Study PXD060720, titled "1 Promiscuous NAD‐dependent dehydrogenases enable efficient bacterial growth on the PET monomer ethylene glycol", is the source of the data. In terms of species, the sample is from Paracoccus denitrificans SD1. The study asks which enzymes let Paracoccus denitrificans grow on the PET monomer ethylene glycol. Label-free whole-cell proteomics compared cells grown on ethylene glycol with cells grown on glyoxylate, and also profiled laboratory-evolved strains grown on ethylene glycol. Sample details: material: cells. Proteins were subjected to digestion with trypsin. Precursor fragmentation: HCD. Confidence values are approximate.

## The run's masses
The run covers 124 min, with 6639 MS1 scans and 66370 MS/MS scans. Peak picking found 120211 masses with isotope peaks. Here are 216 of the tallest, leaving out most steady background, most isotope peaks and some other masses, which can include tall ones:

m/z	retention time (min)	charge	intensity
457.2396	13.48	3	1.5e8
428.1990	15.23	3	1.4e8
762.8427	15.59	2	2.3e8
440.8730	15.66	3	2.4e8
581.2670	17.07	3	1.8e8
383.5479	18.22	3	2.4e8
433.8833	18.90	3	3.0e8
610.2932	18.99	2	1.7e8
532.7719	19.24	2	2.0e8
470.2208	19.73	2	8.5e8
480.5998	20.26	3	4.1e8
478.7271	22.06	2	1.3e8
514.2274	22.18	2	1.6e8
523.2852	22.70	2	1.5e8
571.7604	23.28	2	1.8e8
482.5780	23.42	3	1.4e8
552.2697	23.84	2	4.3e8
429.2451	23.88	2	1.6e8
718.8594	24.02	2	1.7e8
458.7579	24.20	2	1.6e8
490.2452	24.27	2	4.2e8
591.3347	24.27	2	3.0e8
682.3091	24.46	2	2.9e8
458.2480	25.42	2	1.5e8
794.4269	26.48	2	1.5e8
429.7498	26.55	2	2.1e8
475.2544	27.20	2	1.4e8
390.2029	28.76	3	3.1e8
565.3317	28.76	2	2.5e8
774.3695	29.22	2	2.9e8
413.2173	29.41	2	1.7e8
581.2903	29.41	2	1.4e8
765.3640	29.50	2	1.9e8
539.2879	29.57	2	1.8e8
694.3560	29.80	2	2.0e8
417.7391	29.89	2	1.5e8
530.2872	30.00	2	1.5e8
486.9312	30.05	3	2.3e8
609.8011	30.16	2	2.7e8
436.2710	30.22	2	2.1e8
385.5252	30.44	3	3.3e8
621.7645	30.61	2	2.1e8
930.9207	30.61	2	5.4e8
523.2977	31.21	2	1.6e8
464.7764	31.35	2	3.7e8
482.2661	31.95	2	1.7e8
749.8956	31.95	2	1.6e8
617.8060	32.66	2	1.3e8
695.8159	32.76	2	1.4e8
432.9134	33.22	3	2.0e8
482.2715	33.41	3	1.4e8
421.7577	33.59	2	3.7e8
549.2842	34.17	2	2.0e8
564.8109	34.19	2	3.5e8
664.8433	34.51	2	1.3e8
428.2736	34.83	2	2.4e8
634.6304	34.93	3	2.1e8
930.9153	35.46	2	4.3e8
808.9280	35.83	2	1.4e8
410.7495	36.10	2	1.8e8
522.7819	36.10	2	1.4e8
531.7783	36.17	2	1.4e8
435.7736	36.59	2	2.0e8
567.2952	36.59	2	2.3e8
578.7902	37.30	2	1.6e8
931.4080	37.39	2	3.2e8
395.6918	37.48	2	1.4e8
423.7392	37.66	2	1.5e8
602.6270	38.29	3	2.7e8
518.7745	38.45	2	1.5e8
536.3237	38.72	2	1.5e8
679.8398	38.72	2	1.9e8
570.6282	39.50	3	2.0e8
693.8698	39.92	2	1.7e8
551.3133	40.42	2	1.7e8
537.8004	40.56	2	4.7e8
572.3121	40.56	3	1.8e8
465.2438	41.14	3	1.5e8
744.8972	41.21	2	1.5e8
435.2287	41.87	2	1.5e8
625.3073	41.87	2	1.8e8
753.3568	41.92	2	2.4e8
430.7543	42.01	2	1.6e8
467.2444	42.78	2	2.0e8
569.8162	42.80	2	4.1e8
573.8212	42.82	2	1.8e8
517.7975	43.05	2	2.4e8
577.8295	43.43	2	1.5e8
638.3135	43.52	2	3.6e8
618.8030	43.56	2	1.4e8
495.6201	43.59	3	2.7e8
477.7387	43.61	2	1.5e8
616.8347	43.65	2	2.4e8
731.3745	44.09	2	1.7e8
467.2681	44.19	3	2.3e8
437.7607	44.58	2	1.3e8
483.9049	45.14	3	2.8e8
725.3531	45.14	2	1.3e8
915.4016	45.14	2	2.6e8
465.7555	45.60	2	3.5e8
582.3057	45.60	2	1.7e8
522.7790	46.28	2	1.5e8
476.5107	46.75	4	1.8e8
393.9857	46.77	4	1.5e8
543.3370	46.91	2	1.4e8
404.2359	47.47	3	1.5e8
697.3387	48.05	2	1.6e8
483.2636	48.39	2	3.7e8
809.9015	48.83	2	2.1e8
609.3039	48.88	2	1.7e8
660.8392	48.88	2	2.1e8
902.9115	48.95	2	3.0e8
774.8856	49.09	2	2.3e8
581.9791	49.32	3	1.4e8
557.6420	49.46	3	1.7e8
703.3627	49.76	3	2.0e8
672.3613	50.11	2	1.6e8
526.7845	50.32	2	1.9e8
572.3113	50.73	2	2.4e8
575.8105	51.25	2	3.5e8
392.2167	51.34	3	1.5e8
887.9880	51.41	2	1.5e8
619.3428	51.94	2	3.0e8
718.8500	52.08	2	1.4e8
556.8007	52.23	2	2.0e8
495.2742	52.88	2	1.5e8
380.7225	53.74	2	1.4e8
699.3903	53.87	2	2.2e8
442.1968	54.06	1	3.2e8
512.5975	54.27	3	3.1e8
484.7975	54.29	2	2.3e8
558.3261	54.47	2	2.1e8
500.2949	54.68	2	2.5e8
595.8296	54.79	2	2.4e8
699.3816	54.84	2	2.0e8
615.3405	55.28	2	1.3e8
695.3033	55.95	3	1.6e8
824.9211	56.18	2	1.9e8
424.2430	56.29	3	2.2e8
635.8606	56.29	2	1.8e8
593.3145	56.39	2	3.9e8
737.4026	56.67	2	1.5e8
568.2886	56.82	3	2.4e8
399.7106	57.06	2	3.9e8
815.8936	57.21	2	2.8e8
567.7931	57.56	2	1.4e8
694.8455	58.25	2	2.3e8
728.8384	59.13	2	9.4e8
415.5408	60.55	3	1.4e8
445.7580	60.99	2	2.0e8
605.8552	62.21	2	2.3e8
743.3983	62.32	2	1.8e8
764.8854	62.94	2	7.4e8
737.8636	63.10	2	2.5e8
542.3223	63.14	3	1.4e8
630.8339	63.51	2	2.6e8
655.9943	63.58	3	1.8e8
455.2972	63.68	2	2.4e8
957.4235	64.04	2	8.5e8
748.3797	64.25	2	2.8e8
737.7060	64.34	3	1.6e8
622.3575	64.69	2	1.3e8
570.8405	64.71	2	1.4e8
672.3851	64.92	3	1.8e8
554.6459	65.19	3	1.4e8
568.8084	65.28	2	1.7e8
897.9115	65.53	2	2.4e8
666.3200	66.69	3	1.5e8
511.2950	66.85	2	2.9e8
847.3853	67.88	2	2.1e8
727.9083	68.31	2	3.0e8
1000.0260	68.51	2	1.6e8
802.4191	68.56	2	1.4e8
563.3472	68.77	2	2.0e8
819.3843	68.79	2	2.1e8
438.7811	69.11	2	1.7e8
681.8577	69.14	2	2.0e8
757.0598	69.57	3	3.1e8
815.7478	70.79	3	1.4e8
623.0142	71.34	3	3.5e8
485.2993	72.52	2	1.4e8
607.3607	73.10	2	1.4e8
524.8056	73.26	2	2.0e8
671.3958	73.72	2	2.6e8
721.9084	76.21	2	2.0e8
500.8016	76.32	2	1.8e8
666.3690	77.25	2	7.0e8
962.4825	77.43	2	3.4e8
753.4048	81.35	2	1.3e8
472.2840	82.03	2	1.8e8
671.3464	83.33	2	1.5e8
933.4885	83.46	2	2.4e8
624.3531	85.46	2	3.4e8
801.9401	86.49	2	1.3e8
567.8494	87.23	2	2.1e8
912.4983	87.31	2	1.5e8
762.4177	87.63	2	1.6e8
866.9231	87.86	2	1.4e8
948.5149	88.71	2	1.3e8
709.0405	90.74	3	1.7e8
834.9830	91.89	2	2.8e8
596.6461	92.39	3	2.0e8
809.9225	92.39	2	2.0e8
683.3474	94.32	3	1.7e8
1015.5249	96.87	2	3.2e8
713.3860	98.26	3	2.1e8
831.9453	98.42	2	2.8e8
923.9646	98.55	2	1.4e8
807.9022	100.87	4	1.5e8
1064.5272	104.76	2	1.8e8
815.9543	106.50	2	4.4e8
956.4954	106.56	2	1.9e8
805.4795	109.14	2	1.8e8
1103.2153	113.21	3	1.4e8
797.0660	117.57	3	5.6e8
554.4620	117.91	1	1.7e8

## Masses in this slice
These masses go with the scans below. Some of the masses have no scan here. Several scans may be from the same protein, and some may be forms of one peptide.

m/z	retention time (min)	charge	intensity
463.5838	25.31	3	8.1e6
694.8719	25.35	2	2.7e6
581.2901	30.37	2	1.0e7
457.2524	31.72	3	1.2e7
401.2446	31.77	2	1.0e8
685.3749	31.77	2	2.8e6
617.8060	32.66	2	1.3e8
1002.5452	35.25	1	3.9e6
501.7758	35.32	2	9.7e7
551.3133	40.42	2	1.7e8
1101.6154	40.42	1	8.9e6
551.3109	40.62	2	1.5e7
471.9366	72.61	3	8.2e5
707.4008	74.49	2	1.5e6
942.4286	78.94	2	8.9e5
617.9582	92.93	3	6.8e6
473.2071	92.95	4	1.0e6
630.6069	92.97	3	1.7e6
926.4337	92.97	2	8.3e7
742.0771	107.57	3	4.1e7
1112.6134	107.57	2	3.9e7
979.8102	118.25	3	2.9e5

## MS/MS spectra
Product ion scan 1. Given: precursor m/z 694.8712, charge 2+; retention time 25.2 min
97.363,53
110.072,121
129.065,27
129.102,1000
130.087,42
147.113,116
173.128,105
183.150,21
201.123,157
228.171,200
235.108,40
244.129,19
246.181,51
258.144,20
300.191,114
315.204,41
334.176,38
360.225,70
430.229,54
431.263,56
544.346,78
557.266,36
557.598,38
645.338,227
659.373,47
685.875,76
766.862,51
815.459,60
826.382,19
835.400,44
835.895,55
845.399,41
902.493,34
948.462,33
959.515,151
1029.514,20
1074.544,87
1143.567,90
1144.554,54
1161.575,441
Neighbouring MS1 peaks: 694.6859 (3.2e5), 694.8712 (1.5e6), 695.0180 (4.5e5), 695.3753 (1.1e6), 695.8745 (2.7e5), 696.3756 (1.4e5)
Ions assigned: 129.102 y1-H2O, 130.087 y1-NH3, 147.113 y1, 228.171 b2, 244.129 internal SGV, 246.181 y2, 315.204 b3, 360.225 y3, 430.229 b4, 431.263 y4, 544.346 y5, 645.338 y13++, 659.373 y6, 815.459 y8, 845.399 b9, 902.493 y9, 959.515 y10, 1029.514 b11, 1074.544 y11, 1143.567 b12, 1144.554 y12-NH3, 1161.575 y12
Likeliest peptide: VKSDGSGVDLANVK
Probability: 99%
Other contenders: none
From: Electron transfer flavoprotein subunit beta (etfB, P38975)

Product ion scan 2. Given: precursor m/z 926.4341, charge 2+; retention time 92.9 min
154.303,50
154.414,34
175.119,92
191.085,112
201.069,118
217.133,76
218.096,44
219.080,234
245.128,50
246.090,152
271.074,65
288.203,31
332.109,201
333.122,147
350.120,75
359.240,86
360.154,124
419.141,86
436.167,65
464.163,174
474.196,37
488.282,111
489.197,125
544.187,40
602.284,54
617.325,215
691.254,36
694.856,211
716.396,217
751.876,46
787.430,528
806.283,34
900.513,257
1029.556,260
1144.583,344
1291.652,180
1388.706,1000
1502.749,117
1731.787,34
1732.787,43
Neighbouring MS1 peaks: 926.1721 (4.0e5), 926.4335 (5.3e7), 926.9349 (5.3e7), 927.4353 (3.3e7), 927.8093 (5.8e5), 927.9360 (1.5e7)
Ions assigned: 175.119 y1, 191.085 a2, 201.069 b2-H2O, 217.133 internal PF-CO, 218.096 internal MN-CO, 219.080 b2, 245.128 internal PF, 246.090 internal MN, 288.203 y2, 332.109 b3-H2O, 333.122 internal SMN, 350.120 b3, 359.240 y3, 360.154 internal PFD, 436.167 a4, 464.163 b4, 474.196 internal NPFD, 488.282 y4, 489.197 internal PFDE, 544.187 b5-NH3, 602.284 internal PFDEI, 617.325 y5, 691.254 b6-NH3, 694.856 y12++, 716.396 y6, 751.876 y13++, 787.430 y7, 806.283 b7-NH3, 900.513 y8, 1029.556 y9, 1144.583 y10, 1291.652 y11, 1388.706 y12, 1502.749 y13
Likeliest peptide: MSMNPFDEIAVEEAIR
Probability: 99%
Other contenders: none
From: Electron transfer flavoprotein subunit beta (etfB, P38975)

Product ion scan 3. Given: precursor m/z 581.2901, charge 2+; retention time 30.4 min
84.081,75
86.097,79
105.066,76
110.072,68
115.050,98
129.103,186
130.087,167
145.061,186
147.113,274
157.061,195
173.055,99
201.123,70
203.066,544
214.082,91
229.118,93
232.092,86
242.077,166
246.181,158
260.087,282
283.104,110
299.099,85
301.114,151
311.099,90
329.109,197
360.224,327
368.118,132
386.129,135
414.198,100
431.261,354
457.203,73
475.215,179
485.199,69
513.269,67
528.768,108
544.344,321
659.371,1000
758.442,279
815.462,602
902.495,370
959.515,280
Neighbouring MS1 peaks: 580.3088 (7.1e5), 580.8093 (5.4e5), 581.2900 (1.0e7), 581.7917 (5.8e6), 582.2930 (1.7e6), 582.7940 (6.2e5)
Against scan 1, the neutral mass is about 227.16 Da lighter. Recurring here: scan 1's y2, y3, y4, y5, y6, y8, y9 and y10. Moved by the same mass: scan 1's b4 to 203.066 (b2 here).
Ions assigned: 84.081 imm(K-NH3), 86.097 imm(L/I), 129.103 y1-H2O, 130.087 y1-NH3, 145.061 internal GS, 147.113 y1, 173.055 internal DG, 201.123 internal DL-CO, 203.066 b2, 229.118 internal DL, 232.092 a3, 242.077 b3-H2O, 246.181 y2, 260.087 b3, 329.109 b4-H2O, 360.224 y3, 386.129 b5-H2O, 414.198 internal DLAN, 431.261 y4, 485.199 b6-H2O, 528.768 y11-H2O++, 544.344 y5, 659.371 y6, 758.442 y7, 815.462 y8, 902.495 y9, 959.515 y10
Likeliest peptide: SDGSGVDLANVK
Probability: 99%
Other contenders: none
From: Electron transfer flavoprotein subunit beta (etfB, P38975)

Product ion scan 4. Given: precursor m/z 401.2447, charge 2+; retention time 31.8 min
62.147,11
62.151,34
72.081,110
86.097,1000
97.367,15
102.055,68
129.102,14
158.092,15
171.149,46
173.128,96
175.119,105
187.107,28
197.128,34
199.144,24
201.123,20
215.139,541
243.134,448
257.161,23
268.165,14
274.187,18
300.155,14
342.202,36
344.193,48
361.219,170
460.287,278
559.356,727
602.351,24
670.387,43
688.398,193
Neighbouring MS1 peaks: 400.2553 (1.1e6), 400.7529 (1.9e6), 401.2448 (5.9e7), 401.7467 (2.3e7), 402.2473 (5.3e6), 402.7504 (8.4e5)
Ions assigned: 72.081 imm(V), 86.097 imm(L/I), 102.055 imm(E), 158.092 y1-NH3, 171.149 internal VV-CO, 175.119 y1, 187.107 internal VS, 199.144 internal VV, 215.139 a2, 243.134 b2, 257.161 y2-NH3, 274.187 y2, 342.202 b3, 344.193 y3-NH3, 361.219 y3, 460.287 y4, 559.356 y5, 670.387 y6-H2O, 688.398 y6
Likeliest peptide: LEVVSVR
Probability: 99%
Other contenders: none
From: Electron transfer flavoprotein subunit beta (etfB, P38975)

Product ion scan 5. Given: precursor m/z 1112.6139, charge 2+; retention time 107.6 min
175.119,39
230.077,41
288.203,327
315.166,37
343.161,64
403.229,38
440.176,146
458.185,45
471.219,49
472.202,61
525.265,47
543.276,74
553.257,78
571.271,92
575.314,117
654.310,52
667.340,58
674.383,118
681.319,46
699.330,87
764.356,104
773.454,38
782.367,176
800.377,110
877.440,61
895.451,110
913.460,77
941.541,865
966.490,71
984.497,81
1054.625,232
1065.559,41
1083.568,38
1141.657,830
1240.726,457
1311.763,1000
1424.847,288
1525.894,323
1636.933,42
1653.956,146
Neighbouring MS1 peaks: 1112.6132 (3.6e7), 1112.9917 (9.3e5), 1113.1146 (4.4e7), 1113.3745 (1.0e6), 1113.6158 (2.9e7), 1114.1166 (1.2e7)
Ions assigned: 175.119 y1, 230.077 internal DGG, 288.203 y2, 343.161 internal DGGL, 403.229 y3, 440.176 b5-H2O, 458.185 b5, 543.276 a6, 553.257 b6-H2O, 571.271 b6, 575.314 y5, 674.383 y6, 681.319 b7-H2O, 699.330 b7, 773.454 y7, 782.367 b8-H2O, 800.377 b8, 895.451 b9-H2O, 913.460 b9, 941.541 y9, 966.490 b10-H2O, 984.497 b10, 1054.625 y10, 1065.559 b11-H2O, 1083.568 b11, 1141.657 y11, 1240.726 y12, 1311.763 y13, 1424.847 y14, 1525.894 y15, 1636.933 y16-NH3, 1653.956 y16
Likeliest peptide: EVDGGLQTIAVSLPAVVTADLR
Probability: 99%
Other contenders: none
From: Electron transfer flavoprotein subunit beta (etfB, P38975)

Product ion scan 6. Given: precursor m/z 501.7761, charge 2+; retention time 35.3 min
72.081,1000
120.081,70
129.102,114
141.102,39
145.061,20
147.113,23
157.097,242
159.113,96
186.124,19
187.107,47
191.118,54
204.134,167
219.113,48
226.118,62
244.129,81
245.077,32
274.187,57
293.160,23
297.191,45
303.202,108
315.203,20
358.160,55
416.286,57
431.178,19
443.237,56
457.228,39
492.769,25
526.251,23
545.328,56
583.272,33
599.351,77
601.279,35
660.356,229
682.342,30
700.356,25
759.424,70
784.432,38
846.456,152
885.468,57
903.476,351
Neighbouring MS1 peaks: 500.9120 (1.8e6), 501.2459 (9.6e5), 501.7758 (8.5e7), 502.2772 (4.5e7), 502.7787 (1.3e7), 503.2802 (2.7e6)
Ions assigned: 72.081 imm(V), 129.102 a2, 145.061 internal GS, 147.113 y1, 157.097 b2, 186.124 y2-H2O, 187.107 y2-NH3, 204.134 y2, 226.118 b3-H2O, 244.129 b3, 245.077 internal DE, 303.202 y3, 358.160 internal DEL, 416.286 y4, 431.178 internal SVDE, 443.237 y9-H2O++, 457.228 internal VDEL, 492.769 prec-H2O++, 545.328 y5, 660.356 y6, 682.342 b7-H2O, 700.356 b7, 759.424 y7, 846.456 y8, 885.468 y9-H2O, 903.476 y9
Likeliest peptide: VGSVDELVGK
Probability: 99%
Other contenders: none
From: Electron transfer flavoprotein subunit beta (etfB, P38975)

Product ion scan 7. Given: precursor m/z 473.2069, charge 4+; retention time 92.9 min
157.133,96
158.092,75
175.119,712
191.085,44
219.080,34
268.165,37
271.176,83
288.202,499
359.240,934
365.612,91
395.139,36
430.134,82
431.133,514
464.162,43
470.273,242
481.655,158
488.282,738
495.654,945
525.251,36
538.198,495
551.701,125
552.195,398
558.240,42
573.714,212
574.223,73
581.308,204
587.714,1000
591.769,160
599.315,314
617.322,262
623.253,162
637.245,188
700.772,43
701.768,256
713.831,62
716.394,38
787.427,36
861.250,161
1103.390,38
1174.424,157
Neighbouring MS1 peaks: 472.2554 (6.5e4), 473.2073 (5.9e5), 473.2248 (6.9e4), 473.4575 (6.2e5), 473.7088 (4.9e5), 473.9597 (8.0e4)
Against scan 2, the neutral mass is about 37.94 Da heavier. Recurring here: that scan's b4, y1, y2, y3, y4, y5, y6 and y7. Moved by the same mass, divided by the ion's charge: that scan's y12++ to 713.831.
Ions assigned: 158.092 y1-NH3, 175.119 y1, 191.085 a2, 219.080 b2, 271.176 y2-NH3, 288.202 y2, 359.240 y3, 464.162 b4, 470.273 y4-H2O, 488.282 y4, 591.769 y10++, 599.315 y5-H2O, 617.322 y5, 713.831 y12++, 716.394 y6, 787.427 y7, 861.250 b7, 1103.390 b9, 1174.424 b10
Likeliest peptide: MSMNPFDEIAVEEAIR with a calcium ion in place of two protons (+37.947 Da) (unlocalised)
Probability: 90%
Other contenders: none
From: Electron transfer flavoprotein subunit beta (etfB, P38975)

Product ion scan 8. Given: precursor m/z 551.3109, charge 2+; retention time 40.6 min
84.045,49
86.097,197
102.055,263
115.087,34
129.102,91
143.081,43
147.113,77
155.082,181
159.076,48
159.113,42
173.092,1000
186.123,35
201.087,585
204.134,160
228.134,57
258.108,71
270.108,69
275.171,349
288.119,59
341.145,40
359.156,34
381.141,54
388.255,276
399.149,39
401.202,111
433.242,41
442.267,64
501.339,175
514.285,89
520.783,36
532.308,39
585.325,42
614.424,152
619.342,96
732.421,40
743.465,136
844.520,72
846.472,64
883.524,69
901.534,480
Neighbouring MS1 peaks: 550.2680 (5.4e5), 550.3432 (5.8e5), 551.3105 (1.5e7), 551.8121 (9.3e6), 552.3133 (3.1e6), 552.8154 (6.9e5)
Ions assigned: 84.045 imm(E-H2O), 86.097 imm(L/I), 102.055 imm(E), 129.102 y1-H2O, 147.113 y1, 159.076 internal GT, 173.092 a2, 186.123 y2-H2O, 201.087 b2, 204.134 y2, 258.108 b3, 270.108 internal EGT-H2O, 275.171 y3, 288.119 internal EGT, 341.145 b4-H2O, 359.156 b4, 388.255 y4, 401.202 internal GTEL, 442.267 y9-H2O++, 501.339 y5, 614.424 y6, 743.465 y7, 844.520 y8, 883.524 y9-H2O, 901.534 y9
Likeliest peptide: AEGTELIIAGK
Probability: 99%
Other contenders: none
From: Electron transfer flavoprotein subunit beta (etfB, P38975)
Looks chimeric with: AALNLSVAGASK (2+, m/z 551.32): 143.081 b2, 433.242 y5, 532.308 y6, 619.342 y7, 732.421 y8, 846.472 y9

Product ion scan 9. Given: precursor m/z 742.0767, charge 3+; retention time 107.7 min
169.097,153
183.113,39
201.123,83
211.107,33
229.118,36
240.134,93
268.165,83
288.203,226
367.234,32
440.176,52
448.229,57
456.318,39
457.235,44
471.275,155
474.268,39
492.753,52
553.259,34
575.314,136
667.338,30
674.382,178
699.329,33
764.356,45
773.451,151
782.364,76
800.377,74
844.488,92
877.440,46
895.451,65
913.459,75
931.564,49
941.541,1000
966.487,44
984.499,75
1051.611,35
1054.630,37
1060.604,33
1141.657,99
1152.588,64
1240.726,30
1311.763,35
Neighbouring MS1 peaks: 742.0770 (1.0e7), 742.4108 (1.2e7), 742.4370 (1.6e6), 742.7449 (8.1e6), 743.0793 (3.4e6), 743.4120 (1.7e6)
The same neutral mass as scan 5, in a different charge state and at about the same time. Shared peaks include scan 5's y5, y6, y7, y9, y10, y11, y12 and y13.
Ions assigned: 169.097 internal PA, 201.123 a2, 211.107 b2-H2O, 229.118 b2, 268.165 internal PAV, 288.203 y2, 367.234 internal PAVV, 440.176 b5-H2O, 457.235 y4-NH3, 471.275 y9++, 474.268 y4, 553.259 b6-H2O, 575.314 y5, 674.382 y6, 699.329 b7, 773.451 y7, 782.364 b8-H2O, 800.377 b8, 844.488 y8, 895.451 b9-H2O, 913.459 b9, 941.541 y9, 966.487 b10-H2O, 984.499 b10, 1054.630 y10, 1141.657 y11, 1152.588 b12-H2O, 1240.726 y12, 1311.763 y13
Likeliest peptide: EVDGGLQTIAVSLPAVVTADLR
Probability: 99%
Other contenders: none
From: Electron transfer flavoprotein subunit beta (etfB, P38975)
Looks chimeric with: LKPSDVAVAVAIEGGLFTPVLK (3+, m/z 742.10): 456.318 y4, 931.564 y9, 1051.611 b11, 1060.604 y10

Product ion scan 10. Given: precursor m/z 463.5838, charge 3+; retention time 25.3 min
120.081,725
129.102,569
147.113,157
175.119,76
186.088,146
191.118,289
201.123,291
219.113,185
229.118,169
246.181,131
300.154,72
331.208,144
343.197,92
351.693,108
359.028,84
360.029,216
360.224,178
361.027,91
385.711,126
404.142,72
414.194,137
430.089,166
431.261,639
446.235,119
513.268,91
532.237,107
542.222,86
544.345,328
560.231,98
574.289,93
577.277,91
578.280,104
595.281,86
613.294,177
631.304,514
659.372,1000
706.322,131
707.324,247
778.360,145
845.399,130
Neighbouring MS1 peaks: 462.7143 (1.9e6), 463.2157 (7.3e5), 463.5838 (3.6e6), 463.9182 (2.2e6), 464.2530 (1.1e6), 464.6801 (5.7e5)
The same neutral mass as scan 1, in a different charge state and at about the same time. Recurring here: scan 1's b9, y1, y2, y3, y4, y5 and y6.
Ions assigned: 129.102 y1-H2O, 147.113 y1, 186.088 internal AN, 201.123 internal DL-CO, 229.118 internal DL, 246.181 y2, 300.154 internal DLA, 343.197 y3-NH3, 360.224 y3, 414.194 b9-H2O++, 431.261 y4, 544.345 y5, 574.289 b6, 613.294 b7-H2O, 631.304 b7, 659.372 y6, 845.399 b9
Likeliest peptide: VKSDGSGVDLANVK
Probability: 99%
Other contenders: none
From: Electron transfer flavoprotein subunit beta (etfB, P38975)

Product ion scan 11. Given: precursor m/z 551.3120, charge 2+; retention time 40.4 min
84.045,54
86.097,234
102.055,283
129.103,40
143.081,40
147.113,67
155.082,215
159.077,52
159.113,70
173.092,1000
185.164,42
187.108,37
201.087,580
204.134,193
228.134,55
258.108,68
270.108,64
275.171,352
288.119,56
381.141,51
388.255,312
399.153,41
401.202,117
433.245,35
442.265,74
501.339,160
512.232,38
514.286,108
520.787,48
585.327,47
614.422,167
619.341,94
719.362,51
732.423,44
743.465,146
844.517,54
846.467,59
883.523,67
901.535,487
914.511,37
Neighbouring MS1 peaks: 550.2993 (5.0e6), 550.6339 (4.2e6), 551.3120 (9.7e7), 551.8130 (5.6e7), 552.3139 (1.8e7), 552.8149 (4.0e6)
Same precursor as scan 8 and at about the same time. Shared peaks include that scan's y2, y3, y4, y5, y6, y7, y8 and y9.
Ions assigned: 84.045 imm(E-H2O), 86.097 imm(L/I), 102.055 imm(E), 129.103 y1-H2O, 147.113 y1, 159.077 internal GT, 173.092 a2, 187.108 y2-NH3, 201.087 b2, 204.134 y2, 258.108 b3, 270.108 internal EGT-H2O, 275.171 y3, 288.119 internal EGT, 388.255 y4, 401.202 internal GTEL, 442.265 y9-H2O++, 501.339 y5, 614.422 y6, 743.465 y7, 844.517 y8, 883.523 y9-H2O, 901.535 y9
Likeliest peptide: AEGTELIIAGK
Probability: 99%
Other contenders: none
From: Electron transfer flavoprotein subunit beta (etfB, P38975)

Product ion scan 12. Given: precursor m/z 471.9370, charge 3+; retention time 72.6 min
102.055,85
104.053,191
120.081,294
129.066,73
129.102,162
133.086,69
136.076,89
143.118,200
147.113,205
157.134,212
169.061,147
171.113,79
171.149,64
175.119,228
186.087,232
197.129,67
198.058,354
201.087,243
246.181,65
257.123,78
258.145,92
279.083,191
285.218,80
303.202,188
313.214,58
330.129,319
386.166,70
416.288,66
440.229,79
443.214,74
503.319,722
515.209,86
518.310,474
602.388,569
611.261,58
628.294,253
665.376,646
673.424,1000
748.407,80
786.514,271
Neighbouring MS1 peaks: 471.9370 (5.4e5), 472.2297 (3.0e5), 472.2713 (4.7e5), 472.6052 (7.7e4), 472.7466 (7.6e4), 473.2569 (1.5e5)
Ions assigned: 102.055 imm(E), 129.102 y1-H2O, 143.118 internal AV-CO, 147.113 y1, 169.061 b2-NH3, 171.113 internal AV, 186.087 b2, 201.087 internal AE, 246.181 y2, 257.123 b3, 258.145 internal AVS, 303.202 y3, 330.129 internal AEE, 386.166 b4, 416.288 y4, 443.214 internal AEEI, 503.319 y5, 515.209 b5, 602.388 y6, 611.261 b6-NH3, 628.294 b6, 673.424 y7, 786.514 y8
Likeliest peptide: GQAEEIIAVSIGVK
Probability: 99%
Other contenders: none
From: Electron transfer flavoprotein subunit beta (etfB, P38975)

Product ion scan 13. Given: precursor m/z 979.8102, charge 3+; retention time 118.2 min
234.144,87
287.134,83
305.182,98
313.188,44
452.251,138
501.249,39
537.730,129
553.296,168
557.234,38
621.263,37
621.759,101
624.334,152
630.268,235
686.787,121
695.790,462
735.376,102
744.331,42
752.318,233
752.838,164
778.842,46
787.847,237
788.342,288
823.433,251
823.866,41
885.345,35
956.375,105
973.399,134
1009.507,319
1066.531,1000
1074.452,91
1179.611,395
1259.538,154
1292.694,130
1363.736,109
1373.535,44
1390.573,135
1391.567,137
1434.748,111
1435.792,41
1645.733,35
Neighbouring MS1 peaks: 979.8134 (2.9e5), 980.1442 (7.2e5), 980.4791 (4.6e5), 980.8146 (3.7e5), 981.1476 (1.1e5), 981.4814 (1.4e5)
Ions assigned: 234.144 y2, 287.134 internal NAT, 305.182 y3, 313.188 b3, 452.251 y4, 553.296 y5, 624.334 y6, 735.376 y7-NH3, 823.433 y8, 885.345 b8-NH3, 956.375 b9-NH3, 973.399 b9, 1009.507 y9, 1066.531 y10, 1074.452 b10, 1179.611 y11, 1259.538 b12, 1292.694 y12, 1363.736 y13, 1373.535 b13-NH3, 1390.573 b13, 1391.567 b13 isotope, 1645.733 b16
Likeliest peptide: QAIDNDMNATGQMLAAILGWAQATFASK
Probability: 99%
Other contenders: none
From: Electron transfer flavoprotein subunit beta (etfB, P38975)

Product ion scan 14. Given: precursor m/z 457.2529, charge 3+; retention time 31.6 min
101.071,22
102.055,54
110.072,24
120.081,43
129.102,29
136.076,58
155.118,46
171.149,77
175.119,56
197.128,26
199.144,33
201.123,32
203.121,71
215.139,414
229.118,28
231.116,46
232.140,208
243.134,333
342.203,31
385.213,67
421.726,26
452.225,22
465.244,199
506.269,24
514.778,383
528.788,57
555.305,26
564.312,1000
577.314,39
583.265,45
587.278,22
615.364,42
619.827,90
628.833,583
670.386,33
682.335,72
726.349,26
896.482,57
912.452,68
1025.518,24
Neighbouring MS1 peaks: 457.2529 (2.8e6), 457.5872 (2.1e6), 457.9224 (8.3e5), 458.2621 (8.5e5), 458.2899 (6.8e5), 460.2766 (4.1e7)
Compared with scan 4, this peptide measures about 568.26 Da heavier. Shared peaks include that scan's b2, b3 and y1.
Ions assigned: 102.055 imm(E), 171.149 internal VV-CO, 175.119 y1, 199.144 internal VV, 201.123 internal EV-CO, 215.139 a2, 229.118 internal EV, 232.140 y2, 243.134 b2, 342.203 b3, 421.726 y7++, 465.244 y8++, 506.269 y9-NH3++, 514.778 y9++, 555.305 y10-H2O++, 564.312 y10++, 587.278 y5, 619.827 y11-H2O++, 628.833 y11++, 726.349 y6-NH3, 912.452 y8-NH3
Likeliest peptide: LEVVSVREPEGR
Probability: 99%
Other contenders: none
From: Electron transfer flavoprotein subunit beta (etfB, P38975)

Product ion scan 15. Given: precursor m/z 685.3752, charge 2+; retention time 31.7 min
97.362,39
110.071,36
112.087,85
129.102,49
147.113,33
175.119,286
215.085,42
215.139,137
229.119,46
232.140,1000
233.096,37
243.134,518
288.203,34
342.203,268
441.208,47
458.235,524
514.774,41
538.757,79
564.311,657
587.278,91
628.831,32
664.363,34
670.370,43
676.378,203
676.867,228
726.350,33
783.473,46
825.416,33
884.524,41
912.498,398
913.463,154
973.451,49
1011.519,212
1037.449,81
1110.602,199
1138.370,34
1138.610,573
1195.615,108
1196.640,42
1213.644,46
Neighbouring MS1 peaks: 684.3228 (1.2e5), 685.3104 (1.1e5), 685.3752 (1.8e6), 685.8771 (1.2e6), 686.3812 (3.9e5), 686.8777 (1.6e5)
Same neutral mass as scan 14, at another charge and at about the same time. The peaks in common include that scan's b2, b3, y1, y2, y5, y9++, y10++ and y11++.
Ions assigned: 112.087 imm(R-NH3), 175.119 y1, 215.139 a2, 229.119 internal EV, 232.140 y2, 243.134 b2, 342.203 b3, 441.208 y4-NH3, 458.235 y4, 514.774 y9++, 564.311 y10++, 587.278 y5, 628.831 y11++, 676.867 prec-NH3++, 726.350 y6-NH3, 783.473 b7, 825.416 y7-NH3, 1011.519 y9-NH3, 1138.610 b10
Likeliest peptide: LEVVSVREPEGR
Probability: 99%
Other contenders: none
From: Electron transfer flavoprotein subunit beta (etfB, P38975)

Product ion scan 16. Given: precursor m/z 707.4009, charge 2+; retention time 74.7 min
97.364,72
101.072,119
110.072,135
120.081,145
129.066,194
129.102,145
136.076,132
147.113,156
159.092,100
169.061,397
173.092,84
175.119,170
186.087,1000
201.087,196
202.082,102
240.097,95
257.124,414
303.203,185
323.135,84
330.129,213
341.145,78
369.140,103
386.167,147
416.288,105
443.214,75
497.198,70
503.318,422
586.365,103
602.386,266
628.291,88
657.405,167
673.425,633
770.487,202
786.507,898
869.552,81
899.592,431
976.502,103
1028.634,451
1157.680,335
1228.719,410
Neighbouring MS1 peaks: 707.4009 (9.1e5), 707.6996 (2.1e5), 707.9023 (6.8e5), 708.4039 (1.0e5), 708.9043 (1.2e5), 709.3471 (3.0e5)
Same neutral mass as scan 12, in a different charge state, but 2 min later. Recurring here: scan 12's b6, y1, y3, y4, y5, y6, y7 and y8.
Ions assigned: 101.072 imm(Q), 129.102 y1-H2O, 147.113 y1, 169.061 b2-NH3, 173.092 internal AE-CO, 186.087 b2, 201.087 internal AE, 240.097 b3-NH3, 257.124 b3, 303.203 y3, 330.129 internal AEE, 369.140 b4-NH3, 386.167 b4, 416.288 y4, 443.214 internal AEEI, 497.198 b5-H2O, 503.318 y5, 602.386 y6, 628.291 b6, 673.425 y7, 786.507 y8, 899.592 y9, 1028.634 y10, 1157.680 y11, 1228.719 y12
Likeliest peptide: GQAEEIIAVSIGVK
Probability: 99%
Other contenders: none
From: Electron transfer flavoprotein subunit beta (etfB, P38975)

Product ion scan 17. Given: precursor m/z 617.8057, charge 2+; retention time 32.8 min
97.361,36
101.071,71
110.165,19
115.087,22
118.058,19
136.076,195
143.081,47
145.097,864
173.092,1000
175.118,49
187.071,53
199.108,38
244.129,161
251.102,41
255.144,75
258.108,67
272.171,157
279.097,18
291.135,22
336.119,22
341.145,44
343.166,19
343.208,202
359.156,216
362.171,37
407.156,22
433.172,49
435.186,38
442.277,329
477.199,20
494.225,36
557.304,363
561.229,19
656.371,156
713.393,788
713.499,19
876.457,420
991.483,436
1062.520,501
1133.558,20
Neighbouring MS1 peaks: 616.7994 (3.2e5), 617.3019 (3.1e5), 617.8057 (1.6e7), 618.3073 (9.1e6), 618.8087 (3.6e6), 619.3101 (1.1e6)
Ions assigned: 115.087 internal AA-CO, 136.076 imm(Y), 143.081 internal AA, 145.097 a2, 173.092 b2, 175.118 y1, 187.071 internal AD, 244.129 b3, 251.102 internal DY-CO, 255.144 y2-NH3, 258.108 internal AAD, 272.171 y2, 279.097 internal DY, 336.119 internal DYG, 341.145 b4-H2O, 343.208 y3, 359.156 b4, 407.156 internal ADYG, 435.186 internal DYGV, 442.277 y4, 557.304 y5, 561.229 b6-H2O, 656.371 y6, 713.393 y7, 876.457 y8, 991.483 y9, 1062.520 y10, 1133.558 y11
Likeliest peptide: TAADYGVDVAPR
Probability: 99%
Other contenders: none
From: Electron transfer flavoprotein subunit beta (etfB, P38975)

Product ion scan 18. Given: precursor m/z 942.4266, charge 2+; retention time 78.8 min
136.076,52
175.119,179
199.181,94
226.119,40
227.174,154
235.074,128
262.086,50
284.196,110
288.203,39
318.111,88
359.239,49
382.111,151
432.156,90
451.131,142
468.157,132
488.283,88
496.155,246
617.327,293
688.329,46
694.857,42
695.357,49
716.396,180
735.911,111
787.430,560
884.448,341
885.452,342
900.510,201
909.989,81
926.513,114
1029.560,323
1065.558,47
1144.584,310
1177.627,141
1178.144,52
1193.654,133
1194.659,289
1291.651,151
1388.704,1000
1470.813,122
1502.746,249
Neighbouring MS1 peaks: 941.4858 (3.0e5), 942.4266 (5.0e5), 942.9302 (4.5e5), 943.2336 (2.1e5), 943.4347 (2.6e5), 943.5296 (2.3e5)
Relative to scan 2, this peptide measures about 31.99 Da heavier. Shared peaks include scan 2's y7, y8, y9, y10, y11, y12, y12++ and y13. Moved by the same mass: that scan's b3 to 382.111, b4 to 496.155.
Ions assigned: 175.119 y1, 235.074 b2, 262.086 internal M(+15.99)N, 284.196 internal IAV, 288.203 y2, 318.111 b3-CH4SO, 359.239 y3, 382.111 b3, 432.156 b4-CH4SO, 468.157 a4, 488.283 y4, 496.155 b4, 617.327 y5, 694.857 y12++, 695.357 y12++ isotope, 716.396 y6, 787.430 y7, 900.510 y8, 1029.560 y9, 1144.584 y10, 1291.651 y11, 1388.704 y12, 1502.746 y13
Likeliest peptide: M(+15.99)SM(+15.99)NPFDEIAVEEAIR
Probability: 99%
Other contenders: none
From: Electron transfer flavoprotein subunit beta (etfB, P38975)

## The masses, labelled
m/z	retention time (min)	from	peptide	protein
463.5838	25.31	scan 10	VKSDGSGVDLANVK	etfB
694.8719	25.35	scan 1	VKSDGSGVDLANVK	etfB
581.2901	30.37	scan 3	SDGSGVDLANVK	etfB
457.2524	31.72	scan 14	LEVVSVREPEGR	etfB
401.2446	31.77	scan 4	LEVVSVR	etfB
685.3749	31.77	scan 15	LEVVSVREPEGR	etfB
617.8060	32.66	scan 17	TAADYGVDVAPR	etfB
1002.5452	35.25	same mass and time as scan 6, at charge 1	VGSVDELVGK	etfB
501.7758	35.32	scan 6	VGSVDELVGK	etfB
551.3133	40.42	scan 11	AEGTELIIAGK	etfB
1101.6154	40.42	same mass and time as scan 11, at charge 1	AEGTELIIAGK	etfB
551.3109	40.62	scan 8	AEGTELIIAGK	etfB
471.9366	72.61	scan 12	GQAEEIIAVSIGVK	etfB
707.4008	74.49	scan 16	GQAEEIIAVSIGVK	etfB
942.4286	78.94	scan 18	M(+15.99)SM(+15.99)NPFDEIAVEEAIR	etfB
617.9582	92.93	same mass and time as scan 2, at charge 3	MSMNPFDEIAVEEAIR	etfB
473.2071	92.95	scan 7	MSMNPFDEIAVEEAIR and a calcium ion in place of two protons (+37.947 Da), position not fixed by the fragments	etfB
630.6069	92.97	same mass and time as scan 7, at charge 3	MSMNPFDEIAVEEAIR with a calcium ion in place of two protons (+37.947 Da); the site is not settled	etfB
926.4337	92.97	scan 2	MSMNPFDEIAVEEAIR	etfB
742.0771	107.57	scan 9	EVDGGLQTIAVSLPAVVTADLR	etfB
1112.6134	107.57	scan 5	EVDGGLQTIAVSLPAVVTADLR	etfB
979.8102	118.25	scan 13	QAIDNDMNATGQMLAAILGWAQATFASK	etfB

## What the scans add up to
- Scans 1, 2, 3, 4, 5, 6, 7, 8, 9, 10, 11, 12, 13, 14, 15, 16, 17 and 18: 11 peptides of Electron transfer flavoprotein subunit beta (etfB, P38975). These scans cover residues 19-48, 53-66, 111-149, 162-183, 207-230 and 236-245 of its 252 residues.